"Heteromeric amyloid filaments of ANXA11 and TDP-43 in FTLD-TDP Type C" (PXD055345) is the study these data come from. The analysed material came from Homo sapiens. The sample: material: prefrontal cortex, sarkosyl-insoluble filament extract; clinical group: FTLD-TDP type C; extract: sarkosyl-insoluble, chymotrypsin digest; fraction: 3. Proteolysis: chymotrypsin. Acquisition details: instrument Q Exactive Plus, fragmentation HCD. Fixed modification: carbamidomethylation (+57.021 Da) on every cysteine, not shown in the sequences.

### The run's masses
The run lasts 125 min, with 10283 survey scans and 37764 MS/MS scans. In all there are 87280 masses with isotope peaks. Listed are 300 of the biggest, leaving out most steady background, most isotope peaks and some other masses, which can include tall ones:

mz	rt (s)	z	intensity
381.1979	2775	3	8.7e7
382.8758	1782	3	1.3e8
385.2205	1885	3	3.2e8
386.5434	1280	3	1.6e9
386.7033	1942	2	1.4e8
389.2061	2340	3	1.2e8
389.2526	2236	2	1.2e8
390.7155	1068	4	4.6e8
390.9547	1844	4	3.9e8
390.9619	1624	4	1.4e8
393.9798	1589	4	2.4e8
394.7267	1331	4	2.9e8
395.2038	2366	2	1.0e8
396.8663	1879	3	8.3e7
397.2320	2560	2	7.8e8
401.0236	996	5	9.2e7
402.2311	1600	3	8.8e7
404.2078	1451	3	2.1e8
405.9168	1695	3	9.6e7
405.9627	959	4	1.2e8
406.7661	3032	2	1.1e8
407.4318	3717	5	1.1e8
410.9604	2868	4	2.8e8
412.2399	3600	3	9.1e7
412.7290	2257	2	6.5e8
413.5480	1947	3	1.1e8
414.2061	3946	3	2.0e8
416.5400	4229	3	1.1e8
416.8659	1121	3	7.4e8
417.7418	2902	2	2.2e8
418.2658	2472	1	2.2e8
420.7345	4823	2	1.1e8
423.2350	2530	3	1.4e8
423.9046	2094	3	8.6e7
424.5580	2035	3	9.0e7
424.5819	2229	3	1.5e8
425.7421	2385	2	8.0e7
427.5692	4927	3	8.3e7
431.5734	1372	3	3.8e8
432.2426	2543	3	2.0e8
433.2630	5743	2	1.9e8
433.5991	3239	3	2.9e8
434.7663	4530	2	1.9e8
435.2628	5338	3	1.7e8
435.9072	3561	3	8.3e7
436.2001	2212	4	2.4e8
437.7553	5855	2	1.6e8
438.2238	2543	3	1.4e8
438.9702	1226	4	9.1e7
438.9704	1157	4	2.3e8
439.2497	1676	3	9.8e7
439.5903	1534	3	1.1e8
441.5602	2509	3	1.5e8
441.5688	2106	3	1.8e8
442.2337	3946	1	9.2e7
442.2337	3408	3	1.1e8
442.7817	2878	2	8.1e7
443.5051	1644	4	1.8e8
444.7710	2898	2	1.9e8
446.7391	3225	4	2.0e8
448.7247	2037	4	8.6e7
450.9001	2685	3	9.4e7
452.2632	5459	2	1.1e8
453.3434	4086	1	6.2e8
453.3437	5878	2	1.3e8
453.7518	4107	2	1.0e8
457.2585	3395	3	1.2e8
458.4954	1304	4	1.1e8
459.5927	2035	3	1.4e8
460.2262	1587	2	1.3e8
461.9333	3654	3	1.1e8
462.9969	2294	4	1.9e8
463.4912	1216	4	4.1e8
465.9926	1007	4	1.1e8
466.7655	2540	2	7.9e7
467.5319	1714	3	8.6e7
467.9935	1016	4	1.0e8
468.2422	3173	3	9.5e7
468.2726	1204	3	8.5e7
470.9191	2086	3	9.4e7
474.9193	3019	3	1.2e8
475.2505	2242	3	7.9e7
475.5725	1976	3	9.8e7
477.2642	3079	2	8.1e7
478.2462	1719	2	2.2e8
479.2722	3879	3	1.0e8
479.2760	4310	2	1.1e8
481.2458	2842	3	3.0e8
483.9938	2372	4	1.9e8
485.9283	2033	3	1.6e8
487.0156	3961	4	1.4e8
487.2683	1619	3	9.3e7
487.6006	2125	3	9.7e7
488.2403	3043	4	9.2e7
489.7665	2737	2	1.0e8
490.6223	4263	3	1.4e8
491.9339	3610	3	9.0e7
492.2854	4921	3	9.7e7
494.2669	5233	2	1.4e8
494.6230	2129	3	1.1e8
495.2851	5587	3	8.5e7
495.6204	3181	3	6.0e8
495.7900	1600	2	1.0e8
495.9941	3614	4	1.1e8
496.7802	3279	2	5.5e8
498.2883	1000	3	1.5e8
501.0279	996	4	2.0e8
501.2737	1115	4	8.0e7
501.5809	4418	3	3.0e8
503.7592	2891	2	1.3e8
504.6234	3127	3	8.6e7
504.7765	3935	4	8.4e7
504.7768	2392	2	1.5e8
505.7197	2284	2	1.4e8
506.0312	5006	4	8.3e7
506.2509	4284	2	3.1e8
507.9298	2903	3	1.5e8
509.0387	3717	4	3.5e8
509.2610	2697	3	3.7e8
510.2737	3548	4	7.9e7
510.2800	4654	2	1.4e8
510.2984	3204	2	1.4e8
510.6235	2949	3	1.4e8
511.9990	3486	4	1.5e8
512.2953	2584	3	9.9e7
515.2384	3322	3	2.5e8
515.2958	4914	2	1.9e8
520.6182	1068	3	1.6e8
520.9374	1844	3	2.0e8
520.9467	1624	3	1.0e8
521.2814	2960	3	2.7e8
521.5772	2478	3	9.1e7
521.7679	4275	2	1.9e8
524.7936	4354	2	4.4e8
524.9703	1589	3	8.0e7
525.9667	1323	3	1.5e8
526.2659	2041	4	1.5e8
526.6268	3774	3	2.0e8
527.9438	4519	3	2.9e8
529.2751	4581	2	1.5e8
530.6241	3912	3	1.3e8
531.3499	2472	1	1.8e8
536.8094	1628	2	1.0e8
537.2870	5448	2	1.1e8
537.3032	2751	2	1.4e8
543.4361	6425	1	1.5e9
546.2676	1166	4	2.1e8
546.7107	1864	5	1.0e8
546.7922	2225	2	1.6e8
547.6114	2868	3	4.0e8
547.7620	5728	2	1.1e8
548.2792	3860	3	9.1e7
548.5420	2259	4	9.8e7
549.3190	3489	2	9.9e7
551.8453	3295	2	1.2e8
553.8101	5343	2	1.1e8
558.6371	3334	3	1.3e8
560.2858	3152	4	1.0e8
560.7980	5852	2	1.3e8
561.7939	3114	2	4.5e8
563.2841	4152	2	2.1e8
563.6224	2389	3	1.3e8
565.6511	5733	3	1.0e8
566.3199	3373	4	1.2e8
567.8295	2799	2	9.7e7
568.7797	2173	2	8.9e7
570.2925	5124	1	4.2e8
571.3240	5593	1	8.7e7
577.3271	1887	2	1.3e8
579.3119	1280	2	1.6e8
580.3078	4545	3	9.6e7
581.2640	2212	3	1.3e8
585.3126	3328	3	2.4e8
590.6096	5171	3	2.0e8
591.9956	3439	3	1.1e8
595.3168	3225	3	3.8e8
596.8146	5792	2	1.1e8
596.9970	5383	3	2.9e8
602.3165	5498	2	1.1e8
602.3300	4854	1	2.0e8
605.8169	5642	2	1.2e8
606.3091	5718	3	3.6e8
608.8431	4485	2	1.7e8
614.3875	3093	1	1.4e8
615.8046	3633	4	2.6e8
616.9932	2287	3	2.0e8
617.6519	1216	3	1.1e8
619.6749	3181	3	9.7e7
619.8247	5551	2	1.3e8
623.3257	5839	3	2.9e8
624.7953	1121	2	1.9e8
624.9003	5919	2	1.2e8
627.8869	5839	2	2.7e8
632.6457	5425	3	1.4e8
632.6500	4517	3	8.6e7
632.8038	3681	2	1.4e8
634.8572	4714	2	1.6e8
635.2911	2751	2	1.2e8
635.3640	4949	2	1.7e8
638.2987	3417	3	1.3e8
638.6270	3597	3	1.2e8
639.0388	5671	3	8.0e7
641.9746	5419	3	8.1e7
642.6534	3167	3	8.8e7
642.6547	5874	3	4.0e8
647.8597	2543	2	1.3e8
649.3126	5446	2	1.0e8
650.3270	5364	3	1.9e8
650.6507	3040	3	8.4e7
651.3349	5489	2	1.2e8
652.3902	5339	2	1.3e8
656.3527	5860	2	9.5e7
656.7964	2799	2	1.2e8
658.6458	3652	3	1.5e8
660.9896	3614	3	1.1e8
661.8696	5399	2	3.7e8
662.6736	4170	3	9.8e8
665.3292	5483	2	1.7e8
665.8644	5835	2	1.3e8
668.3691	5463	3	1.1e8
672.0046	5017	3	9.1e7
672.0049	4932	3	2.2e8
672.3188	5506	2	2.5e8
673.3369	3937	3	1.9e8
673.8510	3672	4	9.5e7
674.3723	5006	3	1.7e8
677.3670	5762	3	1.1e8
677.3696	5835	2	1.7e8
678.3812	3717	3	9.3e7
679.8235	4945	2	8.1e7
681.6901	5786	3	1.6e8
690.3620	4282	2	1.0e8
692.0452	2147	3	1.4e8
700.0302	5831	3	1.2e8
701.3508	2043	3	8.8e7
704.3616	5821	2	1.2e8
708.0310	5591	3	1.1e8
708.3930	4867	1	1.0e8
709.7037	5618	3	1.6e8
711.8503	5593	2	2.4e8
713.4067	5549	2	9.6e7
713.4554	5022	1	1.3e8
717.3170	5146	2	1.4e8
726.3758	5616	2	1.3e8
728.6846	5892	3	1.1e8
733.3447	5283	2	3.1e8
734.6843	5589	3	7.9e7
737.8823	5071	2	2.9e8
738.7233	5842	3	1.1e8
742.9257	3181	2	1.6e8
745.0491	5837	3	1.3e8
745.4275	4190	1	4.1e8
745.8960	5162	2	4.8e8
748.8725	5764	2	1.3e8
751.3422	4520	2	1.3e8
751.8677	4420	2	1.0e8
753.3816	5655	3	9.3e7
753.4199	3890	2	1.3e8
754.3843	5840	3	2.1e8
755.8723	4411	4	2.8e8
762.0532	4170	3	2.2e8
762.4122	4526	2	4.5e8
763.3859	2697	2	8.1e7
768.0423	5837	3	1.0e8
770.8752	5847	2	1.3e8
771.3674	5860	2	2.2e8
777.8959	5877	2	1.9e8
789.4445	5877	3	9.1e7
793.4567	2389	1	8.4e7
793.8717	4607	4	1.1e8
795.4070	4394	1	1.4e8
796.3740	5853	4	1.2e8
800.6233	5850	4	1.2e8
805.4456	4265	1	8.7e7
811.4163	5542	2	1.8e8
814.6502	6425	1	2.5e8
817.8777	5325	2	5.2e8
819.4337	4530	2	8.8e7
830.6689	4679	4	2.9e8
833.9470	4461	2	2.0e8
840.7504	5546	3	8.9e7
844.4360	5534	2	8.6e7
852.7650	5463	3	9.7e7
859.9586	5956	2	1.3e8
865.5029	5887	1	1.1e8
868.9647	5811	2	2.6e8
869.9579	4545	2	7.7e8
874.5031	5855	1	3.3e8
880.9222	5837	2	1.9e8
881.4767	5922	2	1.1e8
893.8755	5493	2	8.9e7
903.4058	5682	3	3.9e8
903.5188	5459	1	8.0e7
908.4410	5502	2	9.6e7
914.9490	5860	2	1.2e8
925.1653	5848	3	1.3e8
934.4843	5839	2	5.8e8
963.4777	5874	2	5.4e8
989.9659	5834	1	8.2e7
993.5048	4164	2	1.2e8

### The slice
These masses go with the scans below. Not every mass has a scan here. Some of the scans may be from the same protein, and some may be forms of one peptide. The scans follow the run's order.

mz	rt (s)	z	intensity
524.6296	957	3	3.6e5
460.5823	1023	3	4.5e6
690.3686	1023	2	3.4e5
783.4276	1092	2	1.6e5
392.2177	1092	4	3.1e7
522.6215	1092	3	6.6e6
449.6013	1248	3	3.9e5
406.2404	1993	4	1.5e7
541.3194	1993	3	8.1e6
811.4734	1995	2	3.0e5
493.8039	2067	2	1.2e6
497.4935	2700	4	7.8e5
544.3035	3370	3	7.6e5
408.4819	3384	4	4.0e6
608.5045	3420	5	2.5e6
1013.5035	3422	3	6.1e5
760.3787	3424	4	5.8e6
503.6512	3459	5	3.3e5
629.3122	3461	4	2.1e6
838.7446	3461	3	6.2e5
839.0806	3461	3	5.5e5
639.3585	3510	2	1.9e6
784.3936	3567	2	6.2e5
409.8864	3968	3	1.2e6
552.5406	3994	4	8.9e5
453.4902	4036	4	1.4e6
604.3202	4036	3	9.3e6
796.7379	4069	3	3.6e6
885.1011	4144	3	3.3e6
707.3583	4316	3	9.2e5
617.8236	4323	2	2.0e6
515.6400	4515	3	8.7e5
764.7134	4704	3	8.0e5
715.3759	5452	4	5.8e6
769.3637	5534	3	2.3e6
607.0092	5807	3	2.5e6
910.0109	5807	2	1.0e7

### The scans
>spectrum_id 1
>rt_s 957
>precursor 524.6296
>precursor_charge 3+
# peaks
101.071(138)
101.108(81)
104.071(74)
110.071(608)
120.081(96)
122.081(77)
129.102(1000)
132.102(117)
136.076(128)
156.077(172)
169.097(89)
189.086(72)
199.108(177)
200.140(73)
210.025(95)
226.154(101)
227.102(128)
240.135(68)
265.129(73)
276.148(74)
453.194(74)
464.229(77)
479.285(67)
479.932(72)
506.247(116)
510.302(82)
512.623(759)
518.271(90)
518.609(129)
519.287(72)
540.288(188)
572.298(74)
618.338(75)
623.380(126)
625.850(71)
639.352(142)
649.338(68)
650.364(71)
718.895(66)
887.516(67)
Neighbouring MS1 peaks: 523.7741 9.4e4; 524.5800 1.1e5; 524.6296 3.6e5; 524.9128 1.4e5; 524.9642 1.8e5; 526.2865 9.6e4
Peptide matches: no confident match

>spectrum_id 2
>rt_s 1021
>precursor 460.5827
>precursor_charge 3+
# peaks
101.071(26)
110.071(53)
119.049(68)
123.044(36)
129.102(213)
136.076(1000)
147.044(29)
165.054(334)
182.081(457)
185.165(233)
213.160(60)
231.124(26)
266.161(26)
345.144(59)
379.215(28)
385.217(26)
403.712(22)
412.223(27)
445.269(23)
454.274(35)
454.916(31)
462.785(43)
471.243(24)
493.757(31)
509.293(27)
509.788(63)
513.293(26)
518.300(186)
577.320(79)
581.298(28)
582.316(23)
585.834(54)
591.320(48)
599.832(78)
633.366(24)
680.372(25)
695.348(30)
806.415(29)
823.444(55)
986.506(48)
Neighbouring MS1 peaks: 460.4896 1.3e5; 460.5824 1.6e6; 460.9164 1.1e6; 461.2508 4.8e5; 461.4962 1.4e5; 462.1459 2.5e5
Peptide matches:
1) LVKHKATEQYY - fairly confident
Protein: cAMP-dependent protein kinase catalytic subunit beta (PRKACB, P22694)
Ion assignments:
Imm-Q	101.071
Imm-H	110.071
Imm-Y	136.076
y1	182.081
a2	185.165
b2	213.160
KH internal	266.161
y2	345.144
b8-H2O^2	445.269
b8^2	454.274
b9-H2O^2	509.293
b9-NH3^2	509.788
b9^2	518.300
b10-NH3^2	591.320
b10^2	599.832

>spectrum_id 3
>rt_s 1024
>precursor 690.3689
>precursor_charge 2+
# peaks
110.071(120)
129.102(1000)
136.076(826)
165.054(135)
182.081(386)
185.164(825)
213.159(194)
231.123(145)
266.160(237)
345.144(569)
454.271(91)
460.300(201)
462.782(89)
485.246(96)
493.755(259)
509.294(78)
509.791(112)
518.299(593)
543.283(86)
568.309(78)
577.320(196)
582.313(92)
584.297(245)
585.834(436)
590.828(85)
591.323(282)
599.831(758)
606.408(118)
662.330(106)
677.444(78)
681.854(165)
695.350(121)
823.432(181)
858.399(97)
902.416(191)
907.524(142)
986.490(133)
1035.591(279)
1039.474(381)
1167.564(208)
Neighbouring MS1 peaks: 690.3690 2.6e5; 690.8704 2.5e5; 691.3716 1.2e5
Same neutral mass as scan 2, at another charge and at about the same time. Recurring here: scan 2's b2, b8^2, b9^2, b10^2, y1 and y2.
Peptide matches:
1) LVKHKATEQYY - confident
Protein: cAMP-dependent protein kinase catalytic subunit beta (PRKACB, P22694)
Ion assignments:
Imm-H	110.071
Imm-Y	136.076
y1	182.081
a2	185.164
b2	213.159
KH internal	266.160
y2	345.144
b8^2	454.271
b4-H2O	460.300
b9-H2O^2	509.294
b9-NH3^2	509.791
b9^2	518.299
y9^2	584.297
b10-H2O^2	590.828
b10-NH3^2	591.323
b10^2	599.831
b5	606.408
b6	677.444
parent-NH3^2	681.854
y7	902.416
b9	1035.591
y8	1039.474

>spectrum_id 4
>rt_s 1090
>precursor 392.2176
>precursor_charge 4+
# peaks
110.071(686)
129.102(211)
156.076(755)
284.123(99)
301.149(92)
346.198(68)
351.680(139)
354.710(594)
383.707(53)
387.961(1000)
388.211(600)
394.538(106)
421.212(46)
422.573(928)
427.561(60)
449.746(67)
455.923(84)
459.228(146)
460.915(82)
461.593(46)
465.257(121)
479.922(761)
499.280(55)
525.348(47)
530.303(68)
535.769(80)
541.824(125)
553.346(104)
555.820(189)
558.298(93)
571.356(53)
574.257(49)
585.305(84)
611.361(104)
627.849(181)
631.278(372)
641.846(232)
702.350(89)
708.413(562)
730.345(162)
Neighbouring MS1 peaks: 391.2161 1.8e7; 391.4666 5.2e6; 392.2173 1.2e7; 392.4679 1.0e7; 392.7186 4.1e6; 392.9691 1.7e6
Peptide matches:
1) KGDSRSAGVPSRVIH - confident
Protein: Polypyrimidine tract-binding protein 1 (PTBP1, P26599)
Ion assignments:
Imm-H	110.071
y1	156.076
b3-NH3	284.123
b3	301.149
y6-NH3^2	346.198
b7^2	351.680
y6^2	354.710
parent-NH3^4	387.961
parent-NH3^4 13C	388.211
b9-NH3^2	421.212
y12^3	422.573
y13^3	460.915
y14^3	479.922
PSRVI internal	553.346
y5	611.361
b7	702.350
y6	708.413

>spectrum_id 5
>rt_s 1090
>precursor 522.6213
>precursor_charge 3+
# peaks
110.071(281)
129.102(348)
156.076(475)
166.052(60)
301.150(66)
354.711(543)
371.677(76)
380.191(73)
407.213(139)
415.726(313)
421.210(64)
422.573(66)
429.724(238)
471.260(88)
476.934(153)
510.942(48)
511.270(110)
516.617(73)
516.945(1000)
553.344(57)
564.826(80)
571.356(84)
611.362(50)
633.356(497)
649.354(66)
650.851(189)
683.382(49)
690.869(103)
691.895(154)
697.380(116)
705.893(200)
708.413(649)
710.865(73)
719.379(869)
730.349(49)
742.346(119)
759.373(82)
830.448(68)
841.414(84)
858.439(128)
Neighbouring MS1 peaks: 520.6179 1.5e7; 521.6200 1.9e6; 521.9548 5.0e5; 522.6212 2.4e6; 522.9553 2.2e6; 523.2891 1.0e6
The same neutral mass as scan 4, at another charge and at about the same time. The peaks in common include that scan's b3, y1, y5, y6, y6^2 and y12^3.
Peptide matches:
1) KGDSRSAGVPSRVIH - confident
Protein: Polypyrimidine tract-binding protein 1 (PTBP1, P26599)
Ion assignments:
Imm-H	110.071
y1	156.076
b3	301.150
y6^2	354.711
b8-NH3^2	371.677
b8^2	380.191
b9-NH3^2	421.210
y12^3	422.573
b9^2	429.724
parent-H2O^3	516.617
parent-NH3^3	516.945
PSRVI internal	553.344
y5	611.362
y12^2	633.356
b13^2	649.354
y13^2	690.869
b14-NH3^2	697.380
b14^2	705.893
y6	708.413
y14-NH3^2	710.865
y14^2	719.379
b8-NH3	742.346
b8	759.373
a9	830.448
b9-NH3	841.414
b9	858.439

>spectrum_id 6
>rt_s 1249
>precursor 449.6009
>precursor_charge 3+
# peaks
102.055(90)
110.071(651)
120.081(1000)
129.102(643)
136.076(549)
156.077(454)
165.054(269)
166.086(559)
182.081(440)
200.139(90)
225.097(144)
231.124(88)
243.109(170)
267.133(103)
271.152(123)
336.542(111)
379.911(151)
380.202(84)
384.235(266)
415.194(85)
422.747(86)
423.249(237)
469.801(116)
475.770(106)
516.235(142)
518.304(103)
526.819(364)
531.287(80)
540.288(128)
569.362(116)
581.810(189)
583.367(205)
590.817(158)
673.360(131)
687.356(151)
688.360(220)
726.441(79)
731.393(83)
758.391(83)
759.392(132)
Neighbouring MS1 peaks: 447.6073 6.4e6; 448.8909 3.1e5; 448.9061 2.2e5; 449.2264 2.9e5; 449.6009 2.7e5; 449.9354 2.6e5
Peptide matches:
1) RIGQKKQVNIY - fairly confident
Protein: Chromodomain-helicase-DNA-binding protein 2 (CHD2, O14647) (or a close relative)
Ion assignments:
Imm-Y	136.076
y1	182.081
b8^2	469.801
b9-NH3^2	518.304
b9^2	526.819
b5	583.367

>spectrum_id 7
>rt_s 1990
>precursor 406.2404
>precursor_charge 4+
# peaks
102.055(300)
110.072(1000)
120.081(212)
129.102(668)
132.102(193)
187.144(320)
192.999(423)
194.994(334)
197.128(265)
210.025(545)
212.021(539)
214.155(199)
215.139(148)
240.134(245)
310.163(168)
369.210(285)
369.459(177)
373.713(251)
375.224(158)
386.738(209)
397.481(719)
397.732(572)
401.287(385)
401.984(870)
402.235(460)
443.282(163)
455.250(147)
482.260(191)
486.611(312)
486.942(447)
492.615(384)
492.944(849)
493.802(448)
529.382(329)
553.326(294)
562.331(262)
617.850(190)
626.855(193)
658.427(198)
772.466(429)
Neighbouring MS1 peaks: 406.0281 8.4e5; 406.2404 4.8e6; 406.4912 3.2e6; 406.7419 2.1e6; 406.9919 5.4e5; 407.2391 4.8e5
Peptide matches:
1) KQIEHTLNEKRIL - confident
Protein: cAMP-dependent protein kinase catalytic subunit beta (PRKACB, P22694) (or a close relative)
Ion assignments:
Imm-E	102.055
Imm-H	110.072
b2-H2O^2	120.081
y1	132.102
TL-CO internal	187.144
TL-H2O internal	197.128
TL internal	215.139
b2-NH3	240.134
b5-NH3^2	310.163
y9^3	375.224
y6^2	386.738
y3	401.287
parent-NH3^4	401.984
parent-NH3^4 13C	402.235
y7^2	443.282
b4-NH3	482.260
y8^2	493.802
y4	529.382
y9-H2O^2	553.326
y9^2	562.331
y10-H2O^2	617.850
y10^2	626.855
y5	658.427
y6	772.466

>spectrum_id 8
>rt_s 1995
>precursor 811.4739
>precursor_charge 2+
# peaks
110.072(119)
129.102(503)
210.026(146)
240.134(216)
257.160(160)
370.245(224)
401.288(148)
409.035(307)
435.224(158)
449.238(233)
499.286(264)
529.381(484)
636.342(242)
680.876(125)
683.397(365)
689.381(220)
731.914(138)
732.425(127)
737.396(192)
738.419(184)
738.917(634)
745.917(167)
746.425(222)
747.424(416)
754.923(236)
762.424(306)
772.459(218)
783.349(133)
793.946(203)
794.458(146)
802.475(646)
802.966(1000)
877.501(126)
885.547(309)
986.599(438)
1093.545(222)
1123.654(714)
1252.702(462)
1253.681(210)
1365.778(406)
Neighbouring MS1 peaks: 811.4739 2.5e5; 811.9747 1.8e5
The same neutral mass as scan 7, at another charge and at about the same time. The peaks in common include that scan's y3, y4 and y6.
Peptide matches:
1) KQIEHTLNEKRIL - confident
Protein: cAMP-dependent protein kinase catalytic subunit beta (PRKACB, P22694) (or a close relative)
Ion assignments:
Imm-H	110.072
b2-NH3	240.134
b2	257.160
b3	370.245
y3	401.288
b4	499.286
y4	529.381
b5	636.342
b11-NH3^2	680.876
y11^2	683.397
b11^2	689.381
b6	737.396
y12-H2O^2	738.419
y12-NH3^2	738.917
b12^2	745.917
b12^2 13C	746.425
y12^2	747.424
y6	772.459
parent-H2O^2	802.475
parent-NH3^2	802.966
y7	885.547
y8	986.599
b9	1093.545
y9	1123.654
y10	1252.702
y11	1365.778

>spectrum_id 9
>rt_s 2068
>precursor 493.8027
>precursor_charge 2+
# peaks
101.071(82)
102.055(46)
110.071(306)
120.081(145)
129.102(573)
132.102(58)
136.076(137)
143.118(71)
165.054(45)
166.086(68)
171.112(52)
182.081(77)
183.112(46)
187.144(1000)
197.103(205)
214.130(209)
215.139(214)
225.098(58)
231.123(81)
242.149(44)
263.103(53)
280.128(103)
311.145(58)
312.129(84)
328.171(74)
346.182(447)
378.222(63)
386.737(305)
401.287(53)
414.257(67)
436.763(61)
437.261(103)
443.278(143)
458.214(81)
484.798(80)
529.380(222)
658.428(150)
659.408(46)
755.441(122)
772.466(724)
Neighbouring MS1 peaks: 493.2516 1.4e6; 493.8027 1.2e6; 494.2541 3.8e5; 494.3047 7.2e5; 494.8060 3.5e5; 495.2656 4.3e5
Compared with scan 7, this peptide measures about 635.34 Da lighter. The peaks in common include that scan's y1, y3, y4, y5, y6, y6^2 and y7^2.
Peptide matches:
1) TLNEKRIL - confident
Protein: cAMP-dependent protein kinase catalytic subunit beta (PRKACB, P22694) (or a close relative)
Ion assignments:
Imm-E	102.055
y1	132.102
a2	187.144
b2	215.139
y6-NH3^2	378.222
y6^2	386.737
y3	401.287
y7^2	443.278
parent-H2O^2	484.798
y4	529.380
y5	658.428
y6-NH3	755.441
y6	772.466

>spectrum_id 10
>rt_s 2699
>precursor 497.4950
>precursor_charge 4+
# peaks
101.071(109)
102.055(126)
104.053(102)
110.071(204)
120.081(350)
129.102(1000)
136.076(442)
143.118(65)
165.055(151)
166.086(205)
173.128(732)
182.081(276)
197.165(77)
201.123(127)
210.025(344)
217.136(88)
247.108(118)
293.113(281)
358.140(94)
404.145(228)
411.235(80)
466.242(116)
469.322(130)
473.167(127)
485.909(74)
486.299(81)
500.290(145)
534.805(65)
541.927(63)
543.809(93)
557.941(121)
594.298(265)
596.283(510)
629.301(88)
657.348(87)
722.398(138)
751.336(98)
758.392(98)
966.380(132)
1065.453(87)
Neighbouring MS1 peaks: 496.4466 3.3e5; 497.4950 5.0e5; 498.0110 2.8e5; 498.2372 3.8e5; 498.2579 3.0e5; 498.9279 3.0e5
Peptide matches:
1) TVDGRDTYEEVKQAGRY - confident
Protein: Ethanolamine-phosphate cytidylyltransferase (PCYT2, Q99447)
Ion assignments:
Imm-Q	101.071
Imm-E	102.055
Imm-Y	136.076
a2	173.128
y1	182.081
b2	201.123
y7^2	411.235
y4	466.242
y14^3	557.941
y5	594.298
y15^3	596.283
y16^3	629.301
y6	722.398

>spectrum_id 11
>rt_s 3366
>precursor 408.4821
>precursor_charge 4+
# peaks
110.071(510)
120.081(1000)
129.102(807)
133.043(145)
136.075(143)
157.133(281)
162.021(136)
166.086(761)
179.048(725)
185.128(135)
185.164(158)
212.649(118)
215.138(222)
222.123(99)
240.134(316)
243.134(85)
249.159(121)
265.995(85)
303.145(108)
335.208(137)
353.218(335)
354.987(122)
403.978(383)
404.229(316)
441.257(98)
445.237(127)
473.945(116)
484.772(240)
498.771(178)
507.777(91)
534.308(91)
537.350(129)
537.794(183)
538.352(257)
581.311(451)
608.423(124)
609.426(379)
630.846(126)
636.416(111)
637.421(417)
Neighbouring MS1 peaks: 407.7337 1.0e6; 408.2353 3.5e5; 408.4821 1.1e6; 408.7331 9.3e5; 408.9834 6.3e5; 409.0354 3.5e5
Peptide matches:
1) EKIVSGKVRFPSHF - fairly confident
Protein: cAMP-dependent protein kinase catalytic subunit beta (PRKACB, P22694) (or a close relative)
Ion assignments:
Imm-H	110.071
Imm-F	120.081
y1	166.086
b2-H2O	240.134
y2	303.145
b3-H2O	353.218
parent-H2O^4	403.978
parent-NH3^4	404.229
y7^2	445.237
y9^2	537.794
y10^2	581.311
y11^2	630.846

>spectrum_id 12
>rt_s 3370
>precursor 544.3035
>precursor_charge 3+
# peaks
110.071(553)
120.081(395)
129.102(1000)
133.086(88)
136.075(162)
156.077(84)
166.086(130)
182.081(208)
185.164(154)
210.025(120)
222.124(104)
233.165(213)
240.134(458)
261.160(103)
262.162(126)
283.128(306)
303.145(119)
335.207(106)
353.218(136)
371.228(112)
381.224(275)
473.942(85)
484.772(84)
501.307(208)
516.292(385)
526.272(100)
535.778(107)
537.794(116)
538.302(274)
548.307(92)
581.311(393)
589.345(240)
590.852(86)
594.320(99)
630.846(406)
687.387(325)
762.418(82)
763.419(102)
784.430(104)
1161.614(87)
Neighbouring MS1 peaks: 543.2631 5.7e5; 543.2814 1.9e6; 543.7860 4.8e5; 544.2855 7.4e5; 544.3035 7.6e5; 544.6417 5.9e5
The same neutral mass as scan 11, in a different charge state and at about the same time. The peaks in common include scan 11's y1, y2, y9^2, y10^2 and y11^2.
Peptide matches:
1) EKIVSGKVRFPSHF - fairly confident
Protein: cAMP-dependent protein kinase catalytic subunit beta (PRKACB, P22694) (or a close relative)
Ion assignments:
Imm-H	110.071
Imm-F	120.081
y1	166.086
b2-H2O	240.134
y2	303.145
b3-H2O	353.218
b3	371.228
y9^2	537.794
parent-H2O^3	538.302
y10^2	581.311
y11^2	630.846
y12^2	687.387
y10	1161.614

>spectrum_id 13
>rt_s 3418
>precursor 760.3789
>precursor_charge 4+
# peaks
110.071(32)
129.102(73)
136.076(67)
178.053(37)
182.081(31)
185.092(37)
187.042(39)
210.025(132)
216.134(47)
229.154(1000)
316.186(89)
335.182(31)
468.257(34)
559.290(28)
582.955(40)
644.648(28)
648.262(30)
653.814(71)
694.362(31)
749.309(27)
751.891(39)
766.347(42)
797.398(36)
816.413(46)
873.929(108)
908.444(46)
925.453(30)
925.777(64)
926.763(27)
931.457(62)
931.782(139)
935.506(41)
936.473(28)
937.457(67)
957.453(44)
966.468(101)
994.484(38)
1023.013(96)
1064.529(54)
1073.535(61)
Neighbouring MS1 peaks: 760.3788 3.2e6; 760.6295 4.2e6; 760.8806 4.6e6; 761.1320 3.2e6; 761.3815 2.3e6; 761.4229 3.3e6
Peptide matches:
1) SKHQNVQLPREGQEDQGLTKDYGNSPL - fairly confident
Protein: Polypyrimidine tract-binding protein 1 (PTBP1, P26599)
Ion assignments:
Imm-H	110.071
Imm-Y	136.076
SP internal	185.092
b2	216.134
y2	229.154
y3	316.186
b3-H2O	335.182
b8^2	468.257
b15^3	582.955
b17^3	644.648
b6	694.362
b13^2	751.891
b14^2	816.413
b15^2	873.929
b24^3	908.444
b8	935.506
b25^3	937.457
b17^2	966.468
y9	994.484
b18^2	1023.013
b19-H2O^2	1064.529
b19^2	1073.535

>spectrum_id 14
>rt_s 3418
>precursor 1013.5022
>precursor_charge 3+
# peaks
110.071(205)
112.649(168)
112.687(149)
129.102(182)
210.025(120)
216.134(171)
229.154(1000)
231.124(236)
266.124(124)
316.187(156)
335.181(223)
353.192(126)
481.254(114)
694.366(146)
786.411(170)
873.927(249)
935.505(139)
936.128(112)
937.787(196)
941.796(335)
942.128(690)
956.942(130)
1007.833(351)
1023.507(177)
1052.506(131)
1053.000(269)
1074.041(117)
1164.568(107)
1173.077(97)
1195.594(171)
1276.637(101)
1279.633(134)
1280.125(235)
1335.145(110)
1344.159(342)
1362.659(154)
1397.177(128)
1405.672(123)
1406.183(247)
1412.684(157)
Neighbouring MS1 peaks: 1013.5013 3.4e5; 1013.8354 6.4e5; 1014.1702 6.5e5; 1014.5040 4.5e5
The same neutral mass as scan 13, in a different charge state and at about the same time. Shared peaks include scan 13's b2, b6, b8, b15^2, y2 and y3.
Peptide matches:
1) SKHQNVQLPREGQEDQGLTKDYGNSPL - fairly confident
Protein: Polypyrimidine tract-binding protein 1 (PTBP1, P26599)
Ion assignments:
Imm-H	110.071
b2	216.134
y2	229.154
HQ internal	266.124
y3	316.187
b3-H2O	335.181
b3	353.192
b4	481.254
b6	694.366
b15^2	873.927
b8	935.505
y25^3	941.796
y25^3 13C	942.128
parent-NH3^3	1007.833
y19^2	1052.506
y19^2 13C	1053.000
y11	1164.568
y21^2	1173.077
b22^2	1276.637
y23^2	1279.633
y23^2 13C	1280.125
y24-NH3^2	1335.145
b25-NH3^2	1397.177
b25^2	1405.672
b25^2 13C	1406.183

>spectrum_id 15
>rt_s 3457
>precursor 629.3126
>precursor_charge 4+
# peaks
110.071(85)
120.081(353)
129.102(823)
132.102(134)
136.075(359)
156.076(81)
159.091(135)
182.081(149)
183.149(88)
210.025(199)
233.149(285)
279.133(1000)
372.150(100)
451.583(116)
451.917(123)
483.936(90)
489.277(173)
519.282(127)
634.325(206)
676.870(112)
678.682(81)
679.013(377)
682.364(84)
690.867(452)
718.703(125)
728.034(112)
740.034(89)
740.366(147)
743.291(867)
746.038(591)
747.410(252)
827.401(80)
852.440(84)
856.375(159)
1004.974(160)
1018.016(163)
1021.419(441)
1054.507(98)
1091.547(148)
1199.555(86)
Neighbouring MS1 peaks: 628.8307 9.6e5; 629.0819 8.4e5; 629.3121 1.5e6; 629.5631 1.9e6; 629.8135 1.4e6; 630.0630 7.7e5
Peptide matches:
1) KVDLVCHGKTEIIPDRDGSDPY - fairly confident
Protein: Ethanolamine-phosphate cytidylyltransferase (PCYT2, Q99447)
Ion assignments:
Imm-H	110.071
Imm-Y	136.075
y1	182.081
y2	279.133
b9^2	519.282
b11^2	634.325
b18^3	678.682
b12^2	690.867
b20^3	746.038
b13^2	747.410
b7	852.440
y9	1021.419

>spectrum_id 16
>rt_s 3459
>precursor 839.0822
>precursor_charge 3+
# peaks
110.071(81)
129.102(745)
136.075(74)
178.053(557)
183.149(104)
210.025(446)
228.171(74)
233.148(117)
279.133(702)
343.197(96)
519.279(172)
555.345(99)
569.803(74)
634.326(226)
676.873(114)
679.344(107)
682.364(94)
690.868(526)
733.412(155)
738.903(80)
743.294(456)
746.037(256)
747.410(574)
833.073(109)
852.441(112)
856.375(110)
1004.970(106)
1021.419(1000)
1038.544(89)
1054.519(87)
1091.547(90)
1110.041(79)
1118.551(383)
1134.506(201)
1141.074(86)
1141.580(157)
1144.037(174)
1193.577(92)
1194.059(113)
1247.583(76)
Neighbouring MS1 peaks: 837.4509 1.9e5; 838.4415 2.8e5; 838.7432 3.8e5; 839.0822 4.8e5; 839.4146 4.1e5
Peptide matches:
1) KVDLVCHGKTEIIPDRDGSDPY isolated at M+1 - confident
Protein: Ethanolamine-phosphate cytidylyltransferase (PCYT2, Q99447)
Ion assignments:
Imm-H	110.071
Imm-Y	136.075
b2	228.171
y2	279.133
b3	343.197
b9^2	519.279
b5	555.345
b10^2	569.803
b11^2	634.326
b12^2	690.868
b13-NH3^2	738.903
b13^2	747.410
parent-NH3^3	833.073
b7	852.441
y9	1021.419
b20-NH3^2	1110.041
b20^2	1118.551
y10	1134.506
y20^2	1144.037
y21^2	1193.577
y11	1247.583

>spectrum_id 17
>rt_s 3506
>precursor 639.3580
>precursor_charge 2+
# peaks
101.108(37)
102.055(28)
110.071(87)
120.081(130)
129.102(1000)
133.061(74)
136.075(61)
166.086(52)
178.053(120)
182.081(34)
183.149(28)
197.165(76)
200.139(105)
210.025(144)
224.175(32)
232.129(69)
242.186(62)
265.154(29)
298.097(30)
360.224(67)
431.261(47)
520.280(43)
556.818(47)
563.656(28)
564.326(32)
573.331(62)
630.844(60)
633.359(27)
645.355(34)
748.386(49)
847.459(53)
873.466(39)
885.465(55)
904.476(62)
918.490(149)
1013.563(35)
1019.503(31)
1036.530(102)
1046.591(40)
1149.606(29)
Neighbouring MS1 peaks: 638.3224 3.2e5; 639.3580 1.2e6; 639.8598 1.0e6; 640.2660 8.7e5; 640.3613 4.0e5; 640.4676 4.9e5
Peptide matches:
1) KILSAN(+0.98)GEAKVF - leaning
Protein: Plasma membrane calcium-transporting ATPase 1 (ATP2B1, P20020), if the peptide is right
Ion assignments:
a1	101.108
Imm-E	102.055
Imm-F	120.081
y1	166.086
b2-H2O	224.175
b2	242.186
y2	265.154
b11^2	556.818
parent-NH3^2	630.844
b9	885.465
b10	1013.563
y10-NH3	1019.503
y10	1036.530
y11	1149.606
Apparently also in the isolation window: KLYDIDVAKVN, 2+, precursor 639.36. Ions: y1 133.061, y2 232.129, y3 360.224, y4 431.261, b5 633.359, y6 645.355, b6 748.386, b7 847.459, y8 873.466, b8 918.490, b9 1046.591

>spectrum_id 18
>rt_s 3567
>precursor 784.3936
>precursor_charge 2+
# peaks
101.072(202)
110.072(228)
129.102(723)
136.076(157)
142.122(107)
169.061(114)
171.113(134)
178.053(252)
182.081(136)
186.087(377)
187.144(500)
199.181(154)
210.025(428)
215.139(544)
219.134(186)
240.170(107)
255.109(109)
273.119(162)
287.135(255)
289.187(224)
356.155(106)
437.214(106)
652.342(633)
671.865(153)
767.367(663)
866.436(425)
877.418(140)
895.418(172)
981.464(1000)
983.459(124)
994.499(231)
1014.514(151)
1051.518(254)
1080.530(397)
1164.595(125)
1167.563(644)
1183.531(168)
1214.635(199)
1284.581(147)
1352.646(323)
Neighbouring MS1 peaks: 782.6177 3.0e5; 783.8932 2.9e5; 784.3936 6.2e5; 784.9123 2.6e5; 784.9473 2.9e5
Peptide matches:
1) ITGQSVDVDGGRSLY isolated at M+1 - confident
Protein: Peroxisomal trans-2-enoyl-CoA reductase (PECR, Q9BY49)
Ion assignments:
Imm-Q	101.072
Imm-Y	136.076
y1	182.081
GQ internal	186.087
a2	187.144
b2	215.139
GQS-H2O internal	255.109
GQS internal	273.119
TGQ internal	287.135
y6	652.342
y7	767.367
y8	866.436
y9	981.464
y10	1080.530
y11	1167.563
y13	1352.646

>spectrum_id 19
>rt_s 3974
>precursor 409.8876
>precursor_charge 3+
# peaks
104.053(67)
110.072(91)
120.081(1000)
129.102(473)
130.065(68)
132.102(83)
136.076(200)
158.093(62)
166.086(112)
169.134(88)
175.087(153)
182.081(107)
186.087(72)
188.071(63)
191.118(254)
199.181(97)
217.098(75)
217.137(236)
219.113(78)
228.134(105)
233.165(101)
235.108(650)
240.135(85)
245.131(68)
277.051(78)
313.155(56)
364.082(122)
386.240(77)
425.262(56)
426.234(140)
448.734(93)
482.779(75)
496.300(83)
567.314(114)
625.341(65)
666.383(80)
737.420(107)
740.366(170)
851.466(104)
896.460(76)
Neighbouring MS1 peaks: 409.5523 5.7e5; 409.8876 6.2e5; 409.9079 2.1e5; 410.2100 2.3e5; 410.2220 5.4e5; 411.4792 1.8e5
Peptide matches:
1) AFLGVDEAHRL - fairly confident
2) AFIGVDEAHRL - doubtful
Leucine and isoleucine cannot be told apart here.
Protein: Chromodomain-helicase-DNA-binding protein 2 (CHD2, O14647) (or a close relative)
Ion assignments, assuming the first:
Imm-H	110.072
Imm-F	120.081
y1	132.102
a2	191.118
b2	219.113
y3	425.262
y8^2	448.734
y4	496.300
y5	625.341
y6	740.366
y8	896.460

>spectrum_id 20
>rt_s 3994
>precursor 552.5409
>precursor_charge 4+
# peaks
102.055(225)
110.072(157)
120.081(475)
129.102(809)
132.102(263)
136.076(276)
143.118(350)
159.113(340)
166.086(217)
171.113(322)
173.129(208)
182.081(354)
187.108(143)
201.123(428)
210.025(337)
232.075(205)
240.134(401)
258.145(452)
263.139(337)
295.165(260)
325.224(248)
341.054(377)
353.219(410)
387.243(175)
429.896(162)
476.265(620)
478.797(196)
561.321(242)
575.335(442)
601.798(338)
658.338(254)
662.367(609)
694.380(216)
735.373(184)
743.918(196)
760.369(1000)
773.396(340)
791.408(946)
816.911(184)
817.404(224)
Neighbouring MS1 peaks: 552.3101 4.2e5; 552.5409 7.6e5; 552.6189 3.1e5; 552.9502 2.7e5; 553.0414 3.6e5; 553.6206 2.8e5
Peptide matches:
1) RECKRTQGVSTTDLVGRML - fairly confident
Protein: Ethanolamine-phosphate cytidylyltransferase (PCYT2, Q99447)
Ion assignments:
Imm-E	102.055
y1	132.102
y2	263.139
y4	476.265
y5	575.335
b13^2	760.369
b14^2	816.911

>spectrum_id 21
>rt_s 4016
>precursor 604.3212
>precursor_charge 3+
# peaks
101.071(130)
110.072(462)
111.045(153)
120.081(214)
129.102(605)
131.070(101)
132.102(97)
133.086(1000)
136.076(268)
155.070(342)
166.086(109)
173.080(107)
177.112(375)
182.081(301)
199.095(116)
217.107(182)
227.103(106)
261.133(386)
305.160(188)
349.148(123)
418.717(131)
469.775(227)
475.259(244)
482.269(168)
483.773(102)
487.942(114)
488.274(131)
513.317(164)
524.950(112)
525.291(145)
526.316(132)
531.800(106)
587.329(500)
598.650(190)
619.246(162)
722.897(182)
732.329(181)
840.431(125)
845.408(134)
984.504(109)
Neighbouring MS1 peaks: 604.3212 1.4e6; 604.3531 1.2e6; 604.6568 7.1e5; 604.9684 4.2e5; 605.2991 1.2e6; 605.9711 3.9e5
Peptide matches:
1) RDLKPENLLIDHQGY - fairly confident
Protein: cAMP-dependent protein kinase catalytic subunit beta (PRKACB, P22694)
Ion assignments:
Imm-Q	101.071
Imm-H	110.072
Imm-Y	136.076
y1	182.081
y3-H2O	349.148
b7-NH3^2	418.717
b8-NH3^2	475.259
b8^2	483.773
b4	513.317
b9-NH3^2	531.800
parent-NH3^3	598.650
y5	619.246
b12^2	722.897
y6	732.329
y7	845.408

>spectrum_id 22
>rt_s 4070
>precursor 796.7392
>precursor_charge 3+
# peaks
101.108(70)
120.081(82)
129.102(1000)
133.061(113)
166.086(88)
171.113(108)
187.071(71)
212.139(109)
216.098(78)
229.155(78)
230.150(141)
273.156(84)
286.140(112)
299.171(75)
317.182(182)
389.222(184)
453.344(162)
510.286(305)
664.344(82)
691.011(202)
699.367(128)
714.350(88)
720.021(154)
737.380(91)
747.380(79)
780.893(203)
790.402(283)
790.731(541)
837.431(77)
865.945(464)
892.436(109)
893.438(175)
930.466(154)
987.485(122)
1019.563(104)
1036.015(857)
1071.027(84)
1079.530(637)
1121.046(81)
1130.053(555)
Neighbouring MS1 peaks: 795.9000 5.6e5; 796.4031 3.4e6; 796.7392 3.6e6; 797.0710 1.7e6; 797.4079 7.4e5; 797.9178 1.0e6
Peptide matches:
1) KTSPNEGLSGNPADLERREAVF isolated at M+1 - confident
Protein: Plasma membrane calcium-transporting ATPase 1 (ATP2B1, P20020)
Ion assignments:
a1	101.108
Imm-F	120.081
y1	166.086
GL internal	171.113
EG internal	187.071
b2-H2O	212.139
b2	230.150
TSP internal	286.140
b3-H2O	299.171
b3	317.182
y6^2	389.222
y8^2	510.286
y19^3	691.011
y20^3	720.021
y13^2	737.380
y14^2	780.893
parent-H2O^3	790.402
parent-NH3^3	790.731
y15^2	837.431
y16^2	865.945
y17^2	930.466
y18^2	987.485
y8	1019.563
y19^2	1036.015
y20-NH3^2	1071.027
y20^2	1079.530
y21-H2O^2	1121.046
y21^2	1130.053

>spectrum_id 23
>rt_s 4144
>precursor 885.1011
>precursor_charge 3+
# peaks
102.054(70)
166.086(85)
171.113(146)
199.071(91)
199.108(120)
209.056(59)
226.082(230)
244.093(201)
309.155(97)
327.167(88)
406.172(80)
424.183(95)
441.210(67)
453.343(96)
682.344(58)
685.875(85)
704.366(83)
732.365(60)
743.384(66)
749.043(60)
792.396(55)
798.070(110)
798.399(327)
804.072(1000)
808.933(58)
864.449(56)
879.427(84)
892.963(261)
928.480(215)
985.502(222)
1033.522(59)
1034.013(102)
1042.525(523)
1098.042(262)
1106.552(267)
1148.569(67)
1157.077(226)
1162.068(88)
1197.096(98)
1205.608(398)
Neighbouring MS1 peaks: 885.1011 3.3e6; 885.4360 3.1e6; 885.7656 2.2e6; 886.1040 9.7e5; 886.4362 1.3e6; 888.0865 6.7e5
Peptide matches:
1) ENPTQNNAGLEDFERKKTLGTGSF - confident
Protein: cAMP-dependent protein kinase catalytic subunit beta (PRKACB, P22694)
Ion assignments:
a1	102.054
y1	166.086
GL internal	171.113
PT internal	199.108
b2-H2O	226.082
b2	244.093
PTQ-H2O internal	309.155
PTQ internal	327.167
b4-H2O	424.183
NPTQ internal	441.210
y7	682.344
y12^2	685.875
y13^2	743.384
y22^3	804.072
y15^2	864.449
parent-NH3^3	879.427
y16^2	892.963
y17^2	928.480
y18^2	985.502
y19-H2O^2	1033.522
y19-NH3^2	1034.013
y19^2	1042.525
y20-NH3^2	1098.042
y20^2	1106.552
y21-NH3^2	1148.569
y21^2	1157.077
y22-NH3^2	1197.096
y22^2	1205.608

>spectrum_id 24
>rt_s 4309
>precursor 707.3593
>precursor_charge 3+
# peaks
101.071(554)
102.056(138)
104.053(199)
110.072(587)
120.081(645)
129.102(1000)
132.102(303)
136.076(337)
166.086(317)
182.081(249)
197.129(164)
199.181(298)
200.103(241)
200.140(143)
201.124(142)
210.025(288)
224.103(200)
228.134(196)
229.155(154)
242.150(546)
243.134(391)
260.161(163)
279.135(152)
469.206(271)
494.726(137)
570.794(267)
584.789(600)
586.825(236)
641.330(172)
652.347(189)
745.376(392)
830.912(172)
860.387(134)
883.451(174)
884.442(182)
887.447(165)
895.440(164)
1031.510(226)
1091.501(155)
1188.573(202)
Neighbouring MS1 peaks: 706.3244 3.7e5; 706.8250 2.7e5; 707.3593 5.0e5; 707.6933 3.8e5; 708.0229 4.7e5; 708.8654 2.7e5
Peptide matches:
1) FNKKENALVQMADGNQAQL isolated at M+1 - fairly confident
Protein: Polypyrimidine tract-binding protein 1 (PTBP1, P26599)
Ion assignments:
Imm-Q	101.071
Imm-E	102.056
Imm-M	104.053
Imm-F	120.081
y1	132.102
y2-H2O	242.150
y2-NH3	243.134
y2	260.161
b10^2	586.825
b11^2	652.347
b13^2	745.376
b15^2	830.912

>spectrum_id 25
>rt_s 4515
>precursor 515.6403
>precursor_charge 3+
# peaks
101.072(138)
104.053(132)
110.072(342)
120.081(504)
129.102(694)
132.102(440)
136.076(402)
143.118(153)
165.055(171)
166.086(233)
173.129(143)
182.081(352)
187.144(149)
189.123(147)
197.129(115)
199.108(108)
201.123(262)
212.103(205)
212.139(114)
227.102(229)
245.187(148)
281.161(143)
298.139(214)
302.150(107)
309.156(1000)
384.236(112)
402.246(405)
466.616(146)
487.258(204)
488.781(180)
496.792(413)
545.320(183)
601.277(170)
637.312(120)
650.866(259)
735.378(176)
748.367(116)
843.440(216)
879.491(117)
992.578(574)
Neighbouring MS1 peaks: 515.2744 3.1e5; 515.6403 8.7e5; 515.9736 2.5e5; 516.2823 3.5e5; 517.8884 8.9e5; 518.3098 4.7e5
Peptide matches:
1) KKVPEPEAIPPNIL - fairly confident
Protein: Plasma membrane calcium-transporting ATPase 1 (ATP2B1, P20020)
Ion assignments:
b2^2	129.102
y1	132.102
y2	245.187
PEA internal	298.139
PPN internal	309.156
b9^2	496.792
b10^2	545.320
b12^2	650.866
b8	879.491
b9	992.578

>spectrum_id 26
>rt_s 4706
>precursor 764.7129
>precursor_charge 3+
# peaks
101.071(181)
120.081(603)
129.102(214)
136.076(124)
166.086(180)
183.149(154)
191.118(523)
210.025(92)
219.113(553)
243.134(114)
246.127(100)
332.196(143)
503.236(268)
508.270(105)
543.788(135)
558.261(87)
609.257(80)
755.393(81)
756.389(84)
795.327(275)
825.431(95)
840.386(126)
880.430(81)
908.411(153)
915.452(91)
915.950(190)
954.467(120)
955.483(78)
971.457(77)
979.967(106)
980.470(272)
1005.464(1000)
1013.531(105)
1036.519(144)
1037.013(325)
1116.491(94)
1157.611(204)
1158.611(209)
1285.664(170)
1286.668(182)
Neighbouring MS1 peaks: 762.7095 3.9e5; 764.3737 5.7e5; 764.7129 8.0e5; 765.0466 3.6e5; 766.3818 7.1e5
Peptide matches:
1) AFLEAARQQAAQPLGERDGDF isolated at M+2 - confident
Protein: Ethanolamine-phosphate cytidylyltransferase (PCYT2, Q99447)
Ion assignments:
Imm-Q	101.071
Imm-F	120.081
y1	166.086
a2	191.118
b2	219.113
LE internal	243.134
b3	332.196
y9^2	503.236
b9^2	508.270
b10^2	543.788
y10-H2O^2	558.261
y5	609.257
y7	795.327
y8	908.411
y17^2	915.452
y17^2 13C	915.950
y18-NH3^2	971.457
y18^2	979.967
y18^2 13C	980.470
y9	1005.464
y19^2	1036.519
y19^2 13C	1037.013
y10-NH3	1116.491
b11	1157.611
b11 13C	1158.611
b12	1285.664
b12 13C	1286.668

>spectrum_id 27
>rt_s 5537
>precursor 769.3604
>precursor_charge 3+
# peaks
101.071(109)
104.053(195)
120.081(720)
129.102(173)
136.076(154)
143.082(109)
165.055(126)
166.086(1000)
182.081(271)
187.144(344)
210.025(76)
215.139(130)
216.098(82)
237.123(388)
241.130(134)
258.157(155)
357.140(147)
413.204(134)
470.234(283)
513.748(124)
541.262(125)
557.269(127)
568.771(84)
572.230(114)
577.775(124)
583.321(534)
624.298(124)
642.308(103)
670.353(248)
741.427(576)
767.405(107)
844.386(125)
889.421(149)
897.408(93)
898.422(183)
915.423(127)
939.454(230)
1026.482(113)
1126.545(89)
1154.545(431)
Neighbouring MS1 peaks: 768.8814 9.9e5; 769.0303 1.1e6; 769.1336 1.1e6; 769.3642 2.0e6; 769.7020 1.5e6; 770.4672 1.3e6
Peptide matches:
1) TRPDLPSGDSQPSLDQTMAAAF isolated at M+1 - leaning
2) TRPDLPSGDSQPSLDQ(+0.98)TMAAAF - doubtful
Deamidation and a 13C precursor both add about 1 Da.
Protein: Polypyrimidine tract-binding protein 1 (PTBP1, P26599)
Ion assignments, assuming the first:
Imm-Q	101.071
Imm-M	104.053
Imm-F	120.081
AA internal	143.082
y1	166.086
SQ internal	216.098
y2	237.123
b2-NH3	241.130
b2	258.157
PSGD internal	357.140
DLPS internal	413.204
b4	470.234
b10^2	513.748
PSLDQ internal	541.262
b11-H2O^2	568.771
PSGDSQ internal	572.230
b11^2	577.775
b5	583.321
PSLDQT internal	642.308
b7	767.405
b17-H2O^2	889.421
b17^2	898.422
b9	939.454
b10	1026.482
a11	1126.545
b11	1154.545

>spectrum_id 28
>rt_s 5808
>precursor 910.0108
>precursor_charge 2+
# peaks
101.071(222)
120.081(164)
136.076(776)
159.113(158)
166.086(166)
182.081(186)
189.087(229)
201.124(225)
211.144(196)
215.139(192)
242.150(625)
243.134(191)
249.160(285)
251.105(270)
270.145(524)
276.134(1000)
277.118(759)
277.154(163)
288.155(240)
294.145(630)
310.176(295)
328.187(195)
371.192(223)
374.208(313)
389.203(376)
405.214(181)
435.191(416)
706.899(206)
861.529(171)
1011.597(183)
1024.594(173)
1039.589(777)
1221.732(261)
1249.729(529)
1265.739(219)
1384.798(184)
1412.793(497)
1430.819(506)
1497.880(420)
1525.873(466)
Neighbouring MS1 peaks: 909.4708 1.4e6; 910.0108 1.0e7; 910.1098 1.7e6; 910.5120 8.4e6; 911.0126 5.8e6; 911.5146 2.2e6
Peptide matches:
1) TSVTPVLRGQPIYIQF - confident
Protein: Polypyrimidine tract-binding protein 1 (PTBP1, P26599)
Ion assignments:
Imm-Q	101.071
Imm-F	120.081
Imm-Y	136.076
y1	166.086
b2	189.087
VT internal	201.124
PI internal	211.144
IQ internal	242.150
IY-CO internal	249.160
b3-H2O	270.145
y2-H2O	276.134
y2-NH3	277.118
IY internal	277.154
b3	288.155
y2	294.145
b4-H2O	371.192
PIY internal	374.208
b4	389.203
YIQ internal	405.214
b13^2	706.899
a10	1011.597
b10	1039.589
a12	1221.732
b12	1249.729
a13	1384.798
b13	1412.793
y12	1430.819
a14	1497.880
b14	1525.873

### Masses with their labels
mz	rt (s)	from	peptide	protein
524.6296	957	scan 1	unknown	-
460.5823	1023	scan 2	LVKHKATEQYY	PRKACB
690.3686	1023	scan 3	LVKHKATEQYY	PRKACB
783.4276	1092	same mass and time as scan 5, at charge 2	KGDSRSAGVPSRVIH	PTBP1
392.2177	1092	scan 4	KGDSRSAGVPSRVIH	PTBP1
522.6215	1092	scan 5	KGDSRSAGVPSRVIH	PTBP1
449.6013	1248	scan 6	RIGQKKQVNIY	CHD2 (or a close relative)
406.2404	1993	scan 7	KQIEHTLNEKRIL	PRKACB (or a close relative)
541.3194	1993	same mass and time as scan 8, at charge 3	KQIEHTLNEKRIL	PRKACB (or a close relative)
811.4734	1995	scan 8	KQIEHTLNEKRIL	PRKACB (or a close relative)
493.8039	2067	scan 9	TLNEKRIL	PRKACB (or a close relative)
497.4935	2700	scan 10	TVDGRDTYEEVKQAGRY	PCYT2
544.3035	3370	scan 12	EKIVSGKVRFPSHF	PRKACB (or a close relative)
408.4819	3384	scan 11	EKIVSGKVRFPSHF	PRKACB (or a close relative)
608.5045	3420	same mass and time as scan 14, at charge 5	SKHQNVQLPREGQEDQGLTKDYGNSPL	PTBP1
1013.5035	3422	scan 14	SKHQNVQLPREGQEDQGLTKDYGNSPL	PTBP1
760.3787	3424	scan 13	SKHQNVQLPREGQEDQGLTKDYGNSPL	PTBP1
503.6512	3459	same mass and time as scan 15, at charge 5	KVDLVCHGKTEIIPDRDGSDPY	PCYT2
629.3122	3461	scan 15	KVDLVCHGKTEIIPDRDGSDPY	PCYT2
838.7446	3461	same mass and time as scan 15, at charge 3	KVDLVCHGKTEIIPDRDGSDPY	PCYT2
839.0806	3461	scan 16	KVDLVCHGKTEIIPDRDGSDPY isolated at M+1	PCYT2
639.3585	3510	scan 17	KILSAN(+0.98)GEAKVF (uncertain)	ATP2B1, if the peptide is right
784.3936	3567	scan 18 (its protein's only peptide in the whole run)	ITGQSVDVDGGRSLY isolated at M+1	PECR (rests on one peptide)
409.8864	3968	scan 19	AFLGVDEAHRL	CHD2 (or a close relative)
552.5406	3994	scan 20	RECKRTQGVSTTDLVGRML	PCYT2
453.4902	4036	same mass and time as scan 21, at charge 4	RDLKPENLLIDHQGY	PRKACB
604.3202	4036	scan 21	RDLKPENLLIDHQGY	PRKACB
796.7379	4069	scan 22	KTSPNEGLSGNPADLERREAVF isolated at M+1	ATP2B1
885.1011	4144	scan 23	ENPTQNNAGLEDFERKKTLGTGSF	PRKACB
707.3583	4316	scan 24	FNKKENALVQMADGNQAQL isolated at M+1	PTBP1
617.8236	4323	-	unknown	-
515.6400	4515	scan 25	KKVPEPEAIPPNIL	ATP2B1
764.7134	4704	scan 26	AFLEAARQQAAQPLGERDGDF isolated at M+2	PCYT2
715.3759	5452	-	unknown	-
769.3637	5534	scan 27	TRPDLPSGDSQPSLDQTMAAAF isolated at M+1 (uncertain)	PTBP1
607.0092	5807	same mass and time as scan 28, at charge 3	TSVTPVLRGQPIYIQF	PTBP1
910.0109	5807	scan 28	TSVTPVLRGQPIYIQF	PTBP1

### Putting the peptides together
- Scans 2, 3, 7, 8, 9, 11, 12, 21 and 23: 6 peptides of cAMP-dependent protein kinase catalytic subunit beta (PRKACB, P22694). These scans cover residues 32-55, 60-70, 84-96, 166-180 and 249-262 of its 351 residues. 3 of the peptides could also come from a close relative.
- Scans 4, 5, 13, 14, 24, 27 and 28: 5 peptides of Polypyrimidine tract-binding protein 1 (PTBP1, P26599). These scans cover residues 48-62, 115-130, 276-297, 397-415 and 435-461 of its 557 residues.
- Scans 6 and 19: 2 peptides of Chromodomain-helicase-DNA-binding protein 2 (CHD2, O14647). These scans cover residues 612-622 and 903-913 of its 1828 residues. Each could also come from a close relative.
- Scans 10, 15, 16, 20 and 26: 4 peptides of Ethanolamine-phosphate cytidylyltransferase (PCYT2, Q99447). These scans cover residues 119-154, 301-322 and 369-389 of its 389 residues.
- Scans 22 and 25: 2 peptides of Plasma membrane calcium-transporting ATPase 1 (ATP2B1, P20020). These scans cover residues 64-85 and 498-511 of its 1220 residues. Scan 17 may belong here too.